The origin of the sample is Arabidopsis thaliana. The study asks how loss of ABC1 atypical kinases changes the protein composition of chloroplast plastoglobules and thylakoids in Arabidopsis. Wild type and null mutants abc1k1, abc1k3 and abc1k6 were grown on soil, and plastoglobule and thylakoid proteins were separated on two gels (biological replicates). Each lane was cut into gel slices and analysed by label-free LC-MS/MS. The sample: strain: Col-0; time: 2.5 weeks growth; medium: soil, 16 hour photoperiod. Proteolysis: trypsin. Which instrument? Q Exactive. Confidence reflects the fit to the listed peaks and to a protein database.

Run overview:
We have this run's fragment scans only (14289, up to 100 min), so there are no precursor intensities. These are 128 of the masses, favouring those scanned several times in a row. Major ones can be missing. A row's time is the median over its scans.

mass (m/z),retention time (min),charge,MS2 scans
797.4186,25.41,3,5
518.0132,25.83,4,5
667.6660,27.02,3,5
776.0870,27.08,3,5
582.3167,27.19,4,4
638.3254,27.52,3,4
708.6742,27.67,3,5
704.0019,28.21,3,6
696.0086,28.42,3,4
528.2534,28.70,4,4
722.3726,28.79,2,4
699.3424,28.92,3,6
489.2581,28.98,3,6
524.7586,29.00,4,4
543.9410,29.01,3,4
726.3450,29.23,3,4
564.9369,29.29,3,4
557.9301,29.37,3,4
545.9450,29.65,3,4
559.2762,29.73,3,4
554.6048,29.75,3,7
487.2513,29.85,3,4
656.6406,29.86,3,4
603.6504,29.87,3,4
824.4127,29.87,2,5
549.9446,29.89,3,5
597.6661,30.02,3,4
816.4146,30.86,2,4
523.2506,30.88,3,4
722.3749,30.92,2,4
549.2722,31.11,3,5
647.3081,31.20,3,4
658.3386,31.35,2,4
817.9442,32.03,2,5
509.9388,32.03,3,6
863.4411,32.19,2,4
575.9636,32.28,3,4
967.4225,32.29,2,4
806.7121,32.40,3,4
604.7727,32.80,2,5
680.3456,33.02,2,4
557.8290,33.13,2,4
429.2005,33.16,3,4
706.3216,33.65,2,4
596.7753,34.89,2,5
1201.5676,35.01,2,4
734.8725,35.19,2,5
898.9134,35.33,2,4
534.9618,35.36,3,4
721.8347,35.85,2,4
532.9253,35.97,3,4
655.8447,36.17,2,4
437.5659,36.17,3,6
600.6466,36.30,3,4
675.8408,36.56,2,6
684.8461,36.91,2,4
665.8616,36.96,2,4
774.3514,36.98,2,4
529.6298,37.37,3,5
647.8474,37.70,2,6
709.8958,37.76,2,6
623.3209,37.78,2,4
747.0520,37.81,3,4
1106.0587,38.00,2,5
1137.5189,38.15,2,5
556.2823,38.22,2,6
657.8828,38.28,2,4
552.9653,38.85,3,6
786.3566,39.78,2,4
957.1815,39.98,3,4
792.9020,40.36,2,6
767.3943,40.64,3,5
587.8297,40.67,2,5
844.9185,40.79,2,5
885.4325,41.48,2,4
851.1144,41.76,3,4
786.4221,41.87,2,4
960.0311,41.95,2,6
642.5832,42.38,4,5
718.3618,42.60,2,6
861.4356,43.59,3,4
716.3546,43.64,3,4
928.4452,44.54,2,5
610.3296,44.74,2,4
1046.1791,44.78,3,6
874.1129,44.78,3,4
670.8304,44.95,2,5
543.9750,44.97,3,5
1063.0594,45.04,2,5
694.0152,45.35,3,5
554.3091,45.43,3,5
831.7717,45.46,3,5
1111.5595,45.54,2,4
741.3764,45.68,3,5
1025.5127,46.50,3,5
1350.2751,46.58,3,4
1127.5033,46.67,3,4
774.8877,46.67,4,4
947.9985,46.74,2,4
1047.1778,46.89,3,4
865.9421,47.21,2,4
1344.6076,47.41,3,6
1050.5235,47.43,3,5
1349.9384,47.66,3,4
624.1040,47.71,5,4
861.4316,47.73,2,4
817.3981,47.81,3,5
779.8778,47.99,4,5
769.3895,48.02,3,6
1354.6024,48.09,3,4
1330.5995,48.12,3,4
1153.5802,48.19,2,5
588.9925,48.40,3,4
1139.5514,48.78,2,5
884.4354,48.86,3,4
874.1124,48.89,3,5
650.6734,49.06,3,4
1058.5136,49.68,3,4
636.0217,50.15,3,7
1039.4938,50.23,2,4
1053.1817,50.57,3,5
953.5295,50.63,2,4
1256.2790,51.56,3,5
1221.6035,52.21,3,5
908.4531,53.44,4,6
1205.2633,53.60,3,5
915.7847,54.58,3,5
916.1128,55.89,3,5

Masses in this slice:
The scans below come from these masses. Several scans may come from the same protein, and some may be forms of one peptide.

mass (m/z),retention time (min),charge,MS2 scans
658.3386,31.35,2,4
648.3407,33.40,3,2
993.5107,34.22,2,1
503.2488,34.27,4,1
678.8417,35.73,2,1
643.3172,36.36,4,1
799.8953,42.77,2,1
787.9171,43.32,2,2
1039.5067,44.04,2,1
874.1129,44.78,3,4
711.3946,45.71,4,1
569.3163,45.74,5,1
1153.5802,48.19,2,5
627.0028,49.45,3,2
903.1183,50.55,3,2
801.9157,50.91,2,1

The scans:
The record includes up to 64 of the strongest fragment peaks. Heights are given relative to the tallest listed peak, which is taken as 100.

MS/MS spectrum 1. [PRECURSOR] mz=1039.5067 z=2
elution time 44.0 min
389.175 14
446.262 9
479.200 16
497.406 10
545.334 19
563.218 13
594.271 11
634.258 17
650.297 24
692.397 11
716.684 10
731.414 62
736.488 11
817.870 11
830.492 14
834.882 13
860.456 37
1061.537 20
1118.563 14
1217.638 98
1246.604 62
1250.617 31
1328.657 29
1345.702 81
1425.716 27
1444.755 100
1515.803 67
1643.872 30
Fragment ions:
- 545.33: y5
- 731.41: y6 +W
- 830.49: y7 +V
- 1217.64: y11
- 1345.70: y12 +Q
- 1444.76: y13 +V
- 1515.80: y14 +A
- 1643.87: y16 +GA
- 563.22: b6
- 634.26: b7 +A
- 1328.66: y12-17
Rank 1: M[Oxidation]SAEGAAVQGSGWVWLGLDK, fairly high, 90%
Protein: Superoxide dismutase [Mn] 1, mitochondrial (MSD1, O81235)

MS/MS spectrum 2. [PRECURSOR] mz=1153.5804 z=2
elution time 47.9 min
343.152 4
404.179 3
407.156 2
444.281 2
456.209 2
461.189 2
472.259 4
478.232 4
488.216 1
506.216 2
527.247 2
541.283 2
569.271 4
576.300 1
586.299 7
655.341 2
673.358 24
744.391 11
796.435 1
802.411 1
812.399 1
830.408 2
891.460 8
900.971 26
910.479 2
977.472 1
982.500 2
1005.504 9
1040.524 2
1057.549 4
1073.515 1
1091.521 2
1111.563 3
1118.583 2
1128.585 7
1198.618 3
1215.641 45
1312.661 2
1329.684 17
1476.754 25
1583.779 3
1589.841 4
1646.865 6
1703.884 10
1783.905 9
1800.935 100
Fragment ions:
- 576.30: y5
- 673.36: y6 +P
- 744.39: y7 +A
- 891.46: y8 +F
- 1005.50: y9 +N
- 1118.58: y10 +L
- 1215.64: y11 +P
- 1329.68: y12 +N
- 1476.75: y13 +F
- 1589.84: y14 +I
- 1646.87: y15 +G
- 1703.88: y16 +G
- 1800.94: y17 +P
- 900.97: y17(2+)
- 982.50: y18(2+) +Y
- 830.41: b9
- 977.47: b10 +F
- 1091.52: b11 +N
- 655.34: y6-18
- 1198.62: y11-17
- 1312.66: y12-17
- 1783.91: y17-17
- 488.22: b5-18
- 812.40: b9-18
- 1073.52: b11-18
- 802.41: a9
- 456.21: int. PTQE
- 472.26: int. IFNP
- 527.25: int. PTQEA
- 586.30: int. PGGIFN
Rank 1: GEVGYPGGIFNPLNFAPTQEAK, high, 99%
Protein: Chlorophyll a-b binding protein 4, chloroplastic (LHCA4, P27521)

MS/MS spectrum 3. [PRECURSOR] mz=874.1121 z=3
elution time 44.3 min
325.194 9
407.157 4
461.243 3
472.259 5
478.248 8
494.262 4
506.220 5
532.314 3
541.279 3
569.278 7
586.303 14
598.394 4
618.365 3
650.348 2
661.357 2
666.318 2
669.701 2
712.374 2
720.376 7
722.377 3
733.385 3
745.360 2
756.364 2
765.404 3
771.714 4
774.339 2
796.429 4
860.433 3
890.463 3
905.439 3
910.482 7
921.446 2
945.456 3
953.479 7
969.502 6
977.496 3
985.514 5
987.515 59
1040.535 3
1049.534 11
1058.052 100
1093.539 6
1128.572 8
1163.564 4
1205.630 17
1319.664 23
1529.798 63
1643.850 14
Fragment ions:
- 532.31: y4
- 661.36: y5 +E
- 890.46: y7 +TQ
- 987.52: y8 +P
- 494.26: y8(2+)
- 1205.63: y10 +FA
- 1319.66: y11 +N
- 1529.80: y13 +PL
- 765.40: y13(2+)
- 1643.85: y14 +N
- 1058.05: y19(2+)
- 506.22: b5
- 969.50: y8-18
- 1040.54: y9-18
- 1049.53: y19-17(2+)
- 472.26: int. IFNP
- 586.30: int. PGGIFN
Rank 1: GEVGYPGGIFNPLNFAPTQEAK[Carbamidomethyl]EK, very low, 30%; GEVGYPGGIFNPLNFAPTQEAKE[Carbamidomethyl]K, very low, 5%; none of these, medium, 65%
Positional isomers that this scan does not fully resolve.
Protein: Chlorophyll a-b binding protein 4, chloroplastic (LHCA4, P27521), if the peptide is right

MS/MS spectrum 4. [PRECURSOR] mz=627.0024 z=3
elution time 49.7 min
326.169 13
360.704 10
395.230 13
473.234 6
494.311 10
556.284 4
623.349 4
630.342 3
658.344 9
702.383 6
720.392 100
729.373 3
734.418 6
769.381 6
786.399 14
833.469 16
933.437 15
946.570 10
Fragment ions:
- 395.23: y3 +FTK
- 623.35: y5 +EV
- 720.39: y6 +P
- 360.70: y6(2+)
- 833.47: y7 +L
- 946.57: y8 +L
- 658.34: b6
- 729.37: b7 +A
- 786.40: b8 +G
- 933.44: b9 +M[Oxidation]
- 702.38: y6-18
- 630.34: a6
Rank 1: WAMLGVAGM[Oxidation]LLPEVFTK, fairly high, 90%; WAM[Oxidation]LGVAGMLLPEVFTK, very low, 5%
Positional isomers that this scan does not fully resolve.
Protein: Chlorophyll a-b binding protein 4, chloroplastic (LHCA4, P27521)

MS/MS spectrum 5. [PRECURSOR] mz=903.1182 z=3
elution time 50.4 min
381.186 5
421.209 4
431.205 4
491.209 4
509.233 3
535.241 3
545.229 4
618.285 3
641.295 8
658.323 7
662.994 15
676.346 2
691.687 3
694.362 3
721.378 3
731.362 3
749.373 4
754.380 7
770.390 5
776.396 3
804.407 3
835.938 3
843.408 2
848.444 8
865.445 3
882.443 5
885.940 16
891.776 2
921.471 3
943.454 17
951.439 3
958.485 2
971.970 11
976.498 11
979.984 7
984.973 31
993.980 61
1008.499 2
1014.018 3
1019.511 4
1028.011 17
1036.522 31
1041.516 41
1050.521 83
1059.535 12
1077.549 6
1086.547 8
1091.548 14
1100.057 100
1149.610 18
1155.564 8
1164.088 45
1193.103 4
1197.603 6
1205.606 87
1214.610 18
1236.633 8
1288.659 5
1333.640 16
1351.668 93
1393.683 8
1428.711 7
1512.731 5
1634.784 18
Fragment ions:
- 509.23: y4
- 545.23: b5
- 658.32: b6 +L
- 1036.52: b9 +LQH
- 1149.61: b10 +L
- 1236.63: b11 +S
- 1351.67: b12 +D
- 676.35: b12(2+)
- 1634.78: b14 +PW
- 943.45: b16(2+) +HN
- 993.98: b17(2+) +T
- 1050.52: b18(2+) +I
- 1100.06: b19(2+) +V
- 1164.09: b20(2+) +Q
- 1214.61: b21(2+) +T
- 641.30: b6-17
- 754.38: b7-17
- 882.44: b8-17
- 1019.51: b9-17
- 1333.64: b12-18
- 984.97: b17-18(2+)
- 1041.52: b18-18(2+)
- 1091.55: b19-17(2+)
- 1155.56: b20-17(2+)
- 1205.61: b21-18(2+)
- 535.24: int. PWHN
- 749.37: int. PWHNTI
Rank 1: GPFENLLQHLSDPWHNTIVQTFN, high, 99%
Protein: Chlorophyll a-b binding protein 4, chloroplastic (LHCA4, P27521)

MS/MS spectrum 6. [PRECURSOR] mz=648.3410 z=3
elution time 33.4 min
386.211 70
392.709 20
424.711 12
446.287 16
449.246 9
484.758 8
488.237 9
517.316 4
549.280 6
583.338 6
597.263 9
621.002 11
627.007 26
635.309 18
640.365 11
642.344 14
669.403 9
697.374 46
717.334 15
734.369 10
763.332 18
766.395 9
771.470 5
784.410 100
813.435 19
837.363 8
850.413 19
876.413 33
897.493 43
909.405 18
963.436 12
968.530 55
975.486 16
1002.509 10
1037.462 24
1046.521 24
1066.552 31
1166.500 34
Fragment ions:
- 583.34: y5
- 640.37: y6 +G
- 697.37: y7 +G
- 784.41: y8 +S
- 392.71: y8(2+)
- 897.49: y9 +L
- 449.25: y9(2+)
- 968.53: y10 +A
- 813.44: y16(2+)
- 763.33: b7
- 876.41: b8 +I
- 975.49: b9 +V
- 488.24: b9(2+)
- 1046.52: b10 +A
- 766.40: y8-18
- 627.01: p-64(3+)
- 642.34: p-18(3+)
Rank 1: M[Oxidation]GLSDKDIVALSGGHTLGR, high, 99%
Protein: L-ascorbate peroxidase 3 (APX3, Q42564)

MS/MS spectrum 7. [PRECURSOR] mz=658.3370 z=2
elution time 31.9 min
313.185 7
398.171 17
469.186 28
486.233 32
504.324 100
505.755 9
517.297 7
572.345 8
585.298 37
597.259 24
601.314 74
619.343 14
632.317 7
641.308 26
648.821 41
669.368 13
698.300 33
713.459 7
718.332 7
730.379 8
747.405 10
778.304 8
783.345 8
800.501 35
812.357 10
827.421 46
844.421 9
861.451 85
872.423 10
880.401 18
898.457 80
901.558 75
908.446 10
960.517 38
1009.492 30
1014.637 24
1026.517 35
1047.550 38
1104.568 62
Fragment ions:
- 504.32: y4
- 619.34: y5 +D
- 747.41: y6 +Q
- 861.45: y7 +N
- 960.52: y8 +V
- 1047.55: y9 +S
- 1104.57: y10 +G
- 601.31: y11(2+) +P
- 812.36: b8
- 730.38: y6-17
- 844.42: y7-17
Rank 1: NPGSVNQDPIFK, high, 99%
Protein: Chlorophyll a-b binding protein 4, chloroplastic (LHCA4, P27521)

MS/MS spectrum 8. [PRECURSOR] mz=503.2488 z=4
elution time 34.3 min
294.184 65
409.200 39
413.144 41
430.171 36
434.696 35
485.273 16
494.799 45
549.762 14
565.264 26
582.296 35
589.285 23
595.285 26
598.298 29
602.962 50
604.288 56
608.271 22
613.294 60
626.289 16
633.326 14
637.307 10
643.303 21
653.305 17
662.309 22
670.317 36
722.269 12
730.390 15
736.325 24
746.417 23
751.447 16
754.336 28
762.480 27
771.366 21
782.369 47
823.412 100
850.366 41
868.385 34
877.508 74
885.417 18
Fragment ions:
- 294.18: y2 +FK
- 643.30: y5 +D[Cation:Al]PI
- 771.37: y6 +Q
- 885.42: y7 +N
- 613.29: y11(2+)
- 670.32: y12(2+) +N
- 430.17: b3 +WQD
- 754.34: y6-17
- 868.39: y7-17
- 434.70: y7-17(2+)
- 604.29: y11-18(2+)
- 413.14: b3-17
- 485.27: int. QDIK
Rank 1: WQDIKNPGSVNQDPIFK, carrying an aluminium ion in place of three protons (+23.958 Da) at an undetermined site, low, 40%; none of these, low, 60%
Protein: Chlorophyll a-b binding protein 4, chloroplastic (LHCA4, P27521), if the peptide is right

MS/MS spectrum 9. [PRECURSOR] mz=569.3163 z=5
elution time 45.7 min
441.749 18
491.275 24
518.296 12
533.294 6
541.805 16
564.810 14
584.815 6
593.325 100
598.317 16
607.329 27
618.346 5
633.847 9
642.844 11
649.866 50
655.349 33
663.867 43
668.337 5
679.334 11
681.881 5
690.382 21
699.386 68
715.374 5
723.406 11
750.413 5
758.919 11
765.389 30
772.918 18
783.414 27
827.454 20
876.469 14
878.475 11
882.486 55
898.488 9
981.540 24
Fragment ions:
- 518.30: y5
- 655.35: y6 +H
- 783.41: y7 +Q
- 882.49: y8 +V
- 441.75: y8(2+)
- 981.54: y9 +V
- 491.28: y9(2+)
- 564.81: y10(2+) +F
- 593.33: y11(2+) +G
- 649.87: y12(2+) +L
- 723.41: y13(2+) +F
- 758.92: y14(2+) +A
- 898.49: b8
- 541.81: b10(2+) +LA
- 607.33: b11(2+) +M
- 663.87: b12(2+) +L
- 699.39: b13(2+) +A
- 772.92: b14(2+) +F
- 584.82: y11-17(2+)
- 750.41: y14-17(2+)
- 668.34: b6-17
- 533.29: b10-17(2+)
- 598.32: b11-18(2+)
- 690.38: b13-18(2+)
Rank 1: EKELANGRLAMLAFLGFVVQHNVTGK, high, 99%
Protein: Chlorophyll a-b binding protein 4, chloroplastic (LHCA4, P27521)

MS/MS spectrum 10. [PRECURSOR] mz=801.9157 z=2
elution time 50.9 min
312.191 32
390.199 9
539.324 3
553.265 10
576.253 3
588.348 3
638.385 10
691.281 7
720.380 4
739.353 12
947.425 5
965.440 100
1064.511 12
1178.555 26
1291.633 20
Fragment ions:
- 390.20: y4
- 553.27: y5 +Y
- 739.35: y6 +W
- 965.44: y8 +PE
- 1064.51: y9 +V
- 1178.56: y10 +N
- 1291.63: y11 +I
- 312.19: b3 +[Formyl]-IGI
- 539.32: b5 +IN
- 638.39: b6 +V
- 947.43: y8-18
Rank 1: [Formyl]-IGIINVPEWYDAGK, fairly high, 85%; none of these, very low, 15%
Protein: Chlorophyll a-b binding protein 4, chloroplastic (LHCA4, P27521)

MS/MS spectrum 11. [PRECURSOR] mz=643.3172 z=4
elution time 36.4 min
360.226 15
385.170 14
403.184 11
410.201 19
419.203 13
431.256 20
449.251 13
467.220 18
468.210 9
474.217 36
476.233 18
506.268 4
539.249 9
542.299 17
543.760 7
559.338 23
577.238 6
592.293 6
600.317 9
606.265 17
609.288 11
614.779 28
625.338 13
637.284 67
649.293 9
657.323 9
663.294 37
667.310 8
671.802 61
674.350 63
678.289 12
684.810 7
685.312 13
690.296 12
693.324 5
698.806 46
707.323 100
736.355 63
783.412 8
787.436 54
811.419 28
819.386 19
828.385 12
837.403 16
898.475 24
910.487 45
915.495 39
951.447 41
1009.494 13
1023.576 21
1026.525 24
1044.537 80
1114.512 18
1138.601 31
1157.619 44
Fragment ions:
- 360.23: y3 +VNK
- 674.35: y6 +DQA
- 787.44: y7 +L
- 915.50: y8 +Q
- 1044.54: y9 +E
- 1157.62: y10 +L
- 403.18: b3 +HHQ
- 474.22: b4 +A
- 637.28: b5 +Y
- 736.36: b6 +V
- 837.40: b7 +T
- 419.20: b7(2+)
- 951.45: b8 +N
- 476.23: b8(2+)
- 1114.51: b9 +Y
- 614.78: b10(2+) +N
- 671.80: b11(2+) +N
- 707.32: b12(2+) +A
- 828.39: b14(2+) +LE
- 542.30: y5-17
- 657.32: y6-17
- 898.48: y8-17
- 449.25: y8-18(2+)
- 1026.53: y9-18
- 385.17: b3-18
- 819.39: b7-18
- 410.20: b7-18(2+)
- 467.22: b8-18(2+)
- 606.27: b10-17(2+)
- 663.29: b11-17(2+)
- 698.81: b12-17(2+)
- 609.29: a5
Rank 1: HHQAYVTNYNNALEQLDQAVNK, high, 99%
Protein: Superoxide dismutase [Mn] 1, mitochondrial (MSD1, O81235)

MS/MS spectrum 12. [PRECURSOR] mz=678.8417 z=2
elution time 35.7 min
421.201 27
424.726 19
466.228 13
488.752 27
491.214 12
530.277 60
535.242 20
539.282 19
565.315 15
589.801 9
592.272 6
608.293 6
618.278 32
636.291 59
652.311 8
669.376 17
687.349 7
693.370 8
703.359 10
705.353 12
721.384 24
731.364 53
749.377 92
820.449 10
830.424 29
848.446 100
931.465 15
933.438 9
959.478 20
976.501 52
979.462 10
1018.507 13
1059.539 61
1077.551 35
Against scan 5, the neutral mass is about 1350.66 Da lighter. Moved by the same mass, divided by the ion's charge: that scan's b19(2+) to 424.73 (b7(2+) here), b20(2+) to 488.75 (b8(2+) here), b21(2+) to 539.28 (b9(2+) here).
Fragment ions:
- 721.38: y6
- 421.20: b3 +PWH
- 535.24: b4 +N
- 636.29: b5 +T
- 749.38: b6 +I
- 848.45: b7 +V
- 424.73: b7(2+)
- 976.50: b8 +Q
- 488.75: b8(2+)
- 1077.55: b9 +T
- 539.28: b9(2+)
- 618.28: b5-18
- 731.36: b6-18
- 830.42: b7-18
- 959.48: b8-17
- 1059.54: b9-18
- 530.28: b9-18(2+)
- 608.29: a5
- 820.45: a7
Rank 1: PWHNTIVQTFN, high, 99%
Protein: Chlorophyll a-b binding protein 4, chloroplastic (LHCA4, P27521)

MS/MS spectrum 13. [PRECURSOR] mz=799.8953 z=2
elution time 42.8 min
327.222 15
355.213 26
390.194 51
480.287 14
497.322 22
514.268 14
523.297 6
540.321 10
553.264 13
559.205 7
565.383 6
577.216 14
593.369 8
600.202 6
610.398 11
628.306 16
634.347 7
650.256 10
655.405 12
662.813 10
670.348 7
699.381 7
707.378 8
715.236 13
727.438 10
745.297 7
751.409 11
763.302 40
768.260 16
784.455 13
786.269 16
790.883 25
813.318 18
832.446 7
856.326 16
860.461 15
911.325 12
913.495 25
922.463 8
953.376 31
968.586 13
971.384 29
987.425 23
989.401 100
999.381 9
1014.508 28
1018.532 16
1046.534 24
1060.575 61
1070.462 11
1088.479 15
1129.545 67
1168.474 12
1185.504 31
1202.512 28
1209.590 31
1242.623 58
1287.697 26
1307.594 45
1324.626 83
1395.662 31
Fragment ions:
- 553.26: y5
- 989.40: y8 +PE[Cation:Al]W
- 1088.48: y9 +V
- 1202.51: y10 +N
- 610.40: b6
- 860.46: b8 +PE[Cation:Al]
- 1046.53: b9 +W
- 1209.59: b10 +Y
- 1324.63: b11 +D
- 1395.66: b12 +A
- 971.38: y8-18
- 1070.46: y9-18
- 593.37: b6-17
- 1307.59: b11-17
- 1018.53: a9
- 715.24: int. PE[Cation:Al]WYD
- 786.27: int. PE[Cation:Al]WYDA
Rank 1: IGIINVPEWYDAGK and an aluminium ion in place of three protons (+23.958 Da), position not fixed by the fragments, fairly high, 90%
Protein: Chlorophyll a-b binding protein 4, chloroplastic (LHCA4, P27521)

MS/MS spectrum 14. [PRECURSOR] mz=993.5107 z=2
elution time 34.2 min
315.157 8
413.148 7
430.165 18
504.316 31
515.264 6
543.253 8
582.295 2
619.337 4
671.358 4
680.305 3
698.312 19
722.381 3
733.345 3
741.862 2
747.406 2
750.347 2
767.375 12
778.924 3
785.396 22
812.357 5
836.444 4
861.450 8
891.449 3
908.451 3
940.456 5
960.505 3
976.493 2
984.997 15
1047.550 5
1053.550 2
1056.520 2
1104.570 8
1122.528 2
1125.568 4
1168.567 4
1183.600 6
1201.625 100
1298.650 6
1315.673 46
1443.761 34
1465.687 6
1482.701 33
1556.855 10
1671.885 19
Against scan 7, the neutral mass is about 670.35 Da heavier. Shared peaks include that scan's y4, y5, y6, y7, y8, y9 and y10. Shifted by that mass: scan 7's b8 to 1482.70 (b13 here).
Fragment ions:
- 504.32: y4
- 619.34: y5 +D
- 747.41: y6 +Q
- 861.45: y7 +N
- 960.51: y8 +V
- 1047.55: y9 +S
- 1104.57: y10 +G
- 1201.63: y11 +P
- 1315.67: y12 +N
- 1443.76: y13 +K
- 722.38: y13(2+)
- 1556.86: y14 +I
- 778.92: y14(2+)
- 1671.89: y15 +D
- 836.44: y15(2+)
- 430.17: b3 +WQD
- 543.25: b4 +I
- 671.36: b5 +K
- 785.40: b6 +N
- 1125.57: b10
- 1482.70: b13 +NQD
- 741.86: b13(2+)
- 515.26: y9-18(2+)
- 1183.60: y11-18
- 1298.65: y12-17
- 891.45: y16-18(2+)
- 413.15: b3-17
- 767.38: b6-18
- 1465.69: b13-17
- 733.35: b13-17(2+)
- 985.00: p-17(2+)
Rank 1: WQDIKNPGSVNQDPIFK, high, 99%
Protein: Chlorophyll a-b binding protein 4, chloroplastic (LHCA4, P27521)

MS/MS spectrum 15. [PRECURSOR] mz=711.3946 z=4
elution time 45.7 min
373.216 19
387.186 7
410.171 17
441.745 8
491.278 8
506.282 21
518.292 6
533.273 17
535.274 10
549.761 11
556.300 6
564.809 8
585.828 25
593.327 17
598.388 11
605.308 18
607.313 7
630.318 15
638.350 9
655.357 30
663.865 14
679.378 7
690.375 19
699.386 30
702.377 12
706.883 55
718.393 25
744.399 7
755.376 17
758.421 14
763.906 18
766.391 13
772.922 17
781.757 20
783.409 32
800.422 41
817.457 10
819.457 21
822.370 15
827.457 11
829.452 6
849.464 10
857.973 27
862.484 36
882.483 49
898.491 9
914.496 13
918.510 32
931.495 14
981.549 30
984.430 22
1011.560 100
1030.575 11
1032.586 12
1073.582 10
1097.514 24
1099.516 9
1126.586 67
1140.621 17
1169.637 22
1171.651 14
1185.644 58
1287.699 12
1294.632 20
Same neutral mass as scan 9, at another charge and at about the same time. Recurring here: scan 9's y6, y7, y8, y8(2+), y9, y9(2+), y10(2+) and y11(2+).
Fragment ions:
- 518.29: y5
- 655.36: y6 +H
- 783.41: y7 +Q
- 882.48: y8 +V
- 441.75: y8(2+)
- 981.55: y9 +V
- 491.28: y9(2+)
- 564.81: y10(2+) +F
- 1185.64: y11 +G
- 593.33: y11(2+)
- 781.76: y22(3+)
- 819.46: y23(3+) +L
- 862.48: y24(3+) +E
- 387.19: b3 +EKE
- 898.49: b8
- 1011.56: b9 +L
- 506.28: b9(2+)
- 607.31: b11(2+) +AM
- 663.87: b12(2+) +L
- 699.39: b13(2+) +A
- 772.92: b14(2+) +F
- 829.45: b15(2+) +L
- 857.97: b16(2+) +G
- 931.50: b17(2+) +F
- 1030.58: b19(2+) +VV
- 766.39: y7-17
- 556.30: y10-17(2+)
- 690.38: b13-18(2+)
- 763.91: b14-18(2+)
- 849.46: b16-17(2+)
- 706.88: p-18(4+)
Rank 1: EKELANGRLAMLAFLGFVVQHNVTGK, high, 98%
Protein: Chlorophyll a-b binding protein 4, chloroplastic (LHCA4, P27521)

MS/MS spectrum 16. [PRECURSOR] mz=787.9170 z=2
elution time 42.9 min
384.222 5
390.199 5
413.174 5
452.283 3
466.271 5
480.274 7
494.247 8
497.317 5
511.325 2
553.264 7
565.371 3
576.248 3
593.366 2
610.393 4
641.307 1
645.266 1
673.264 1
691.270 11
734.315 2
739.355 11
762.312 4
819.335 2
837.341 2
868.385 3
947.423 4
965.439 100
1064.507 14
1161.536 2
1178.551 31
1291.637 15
Relative to scan 13, this peptide measures about 23.96 Da lighter. Recurring here: scan 13's b6 and y5. Moved by the same mass: that scan's y8 to 965.44, y9 to 1064.51, y10 to 1178.55.
Fragment ions:
- 390.20: y4
- 553.26: y5 +Y
- 868.39: y7 +EW
- 965.44: y8 +P
- 1064.51: y9 +V
- 1178.55: y10 +N
- 1291.64: y11 +I
- 511.33: b5
- 610.39: b6 +V
- 947.42: y8-18
- 593.37: b6-17
- 576.25: int. PEWY
- 691.27: int. PEWYD
- 762.31: int. PEWYDA
Rank 1: IGIINVPEWYDAGK, high, 99%
Protein: Chlorophyll a-b binding protein 4, chloroplastic (LHCA4, P27521)

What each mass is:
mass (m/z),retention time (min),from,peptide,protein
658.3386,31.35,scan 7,NPGSVNQDPIFK,LHCA4
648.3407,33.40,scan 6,M[Oxidation]GLSDKDIVALSGGHTLGR,APX3
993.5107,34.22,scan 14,WQDIKNPGSVNQDPIFK,LHCA4
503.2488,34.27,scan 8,"WQDIKNPGSVNQDPIFK and an aluminium ion in place of three protons (+23.958 Da), position not fixed by the fragments (only a guess)","LHCA4, if the peptide is right"
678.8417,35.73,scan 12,PWHNTIVQTFN,LHCA4
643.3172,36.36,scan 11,HHQAYVTNYNNALEQLDQAVNK,MSD1
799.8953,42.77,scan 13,IGIINVPEWYDAGK with an aluminium ion in place of three protons (+23.958 Da) (unlocalised),LHCA4
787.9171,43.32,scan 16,IGIINVPEWYDAGK,LHCA4
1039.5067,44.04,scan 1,M[Oxidation]SAEGAAVQGSGWVWLGLDK,MSD1
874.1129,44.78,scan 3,GEVGYPGGIFNPLNFAPTQEAK[Carbamidomethyl]EK (only a guess),"LHCA4, if the peptide is right"
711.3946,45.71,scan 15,EKELANGRLAMLAFLGFVVQHNVTGK,LHCA4
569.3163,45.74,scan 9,EKELANGRLAMLAFLGFVVQHNVTGK,LHCA4
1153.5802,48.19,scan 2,GEVGYPGGIFNPLNFAPTQEAK,LHCA4
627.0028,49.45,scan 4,WAMLGVAGM[Oxidation]LLPEVFTK (site uncertain),LHCA4
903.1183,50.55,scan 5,GPFENLLQHLSDPWHNTIVQTFN,LHCA4
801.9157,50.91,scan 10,[Formyl]-IGIINVPEWYDAGK,LHCA4

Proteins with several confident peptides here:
- Scans 1 and 11: 2 peptides of Superoxide dismutase [Mn] 1, mitochondrial (MSD1, O81235). These scans cover residues 59-80 and 143-162 of its 231 residues.
- Scans 2, 4, 5, 7, 9, 10, 12, 13, 14, 15 and 16: 8 peptides of Chlorophyll a-b binding protein 4, chloroplastic (LHCA4, P27521). These scans cover residues 102-132, 158-174 and 181-251 of its 251 residues. Scans 3 and 8 may belong here too.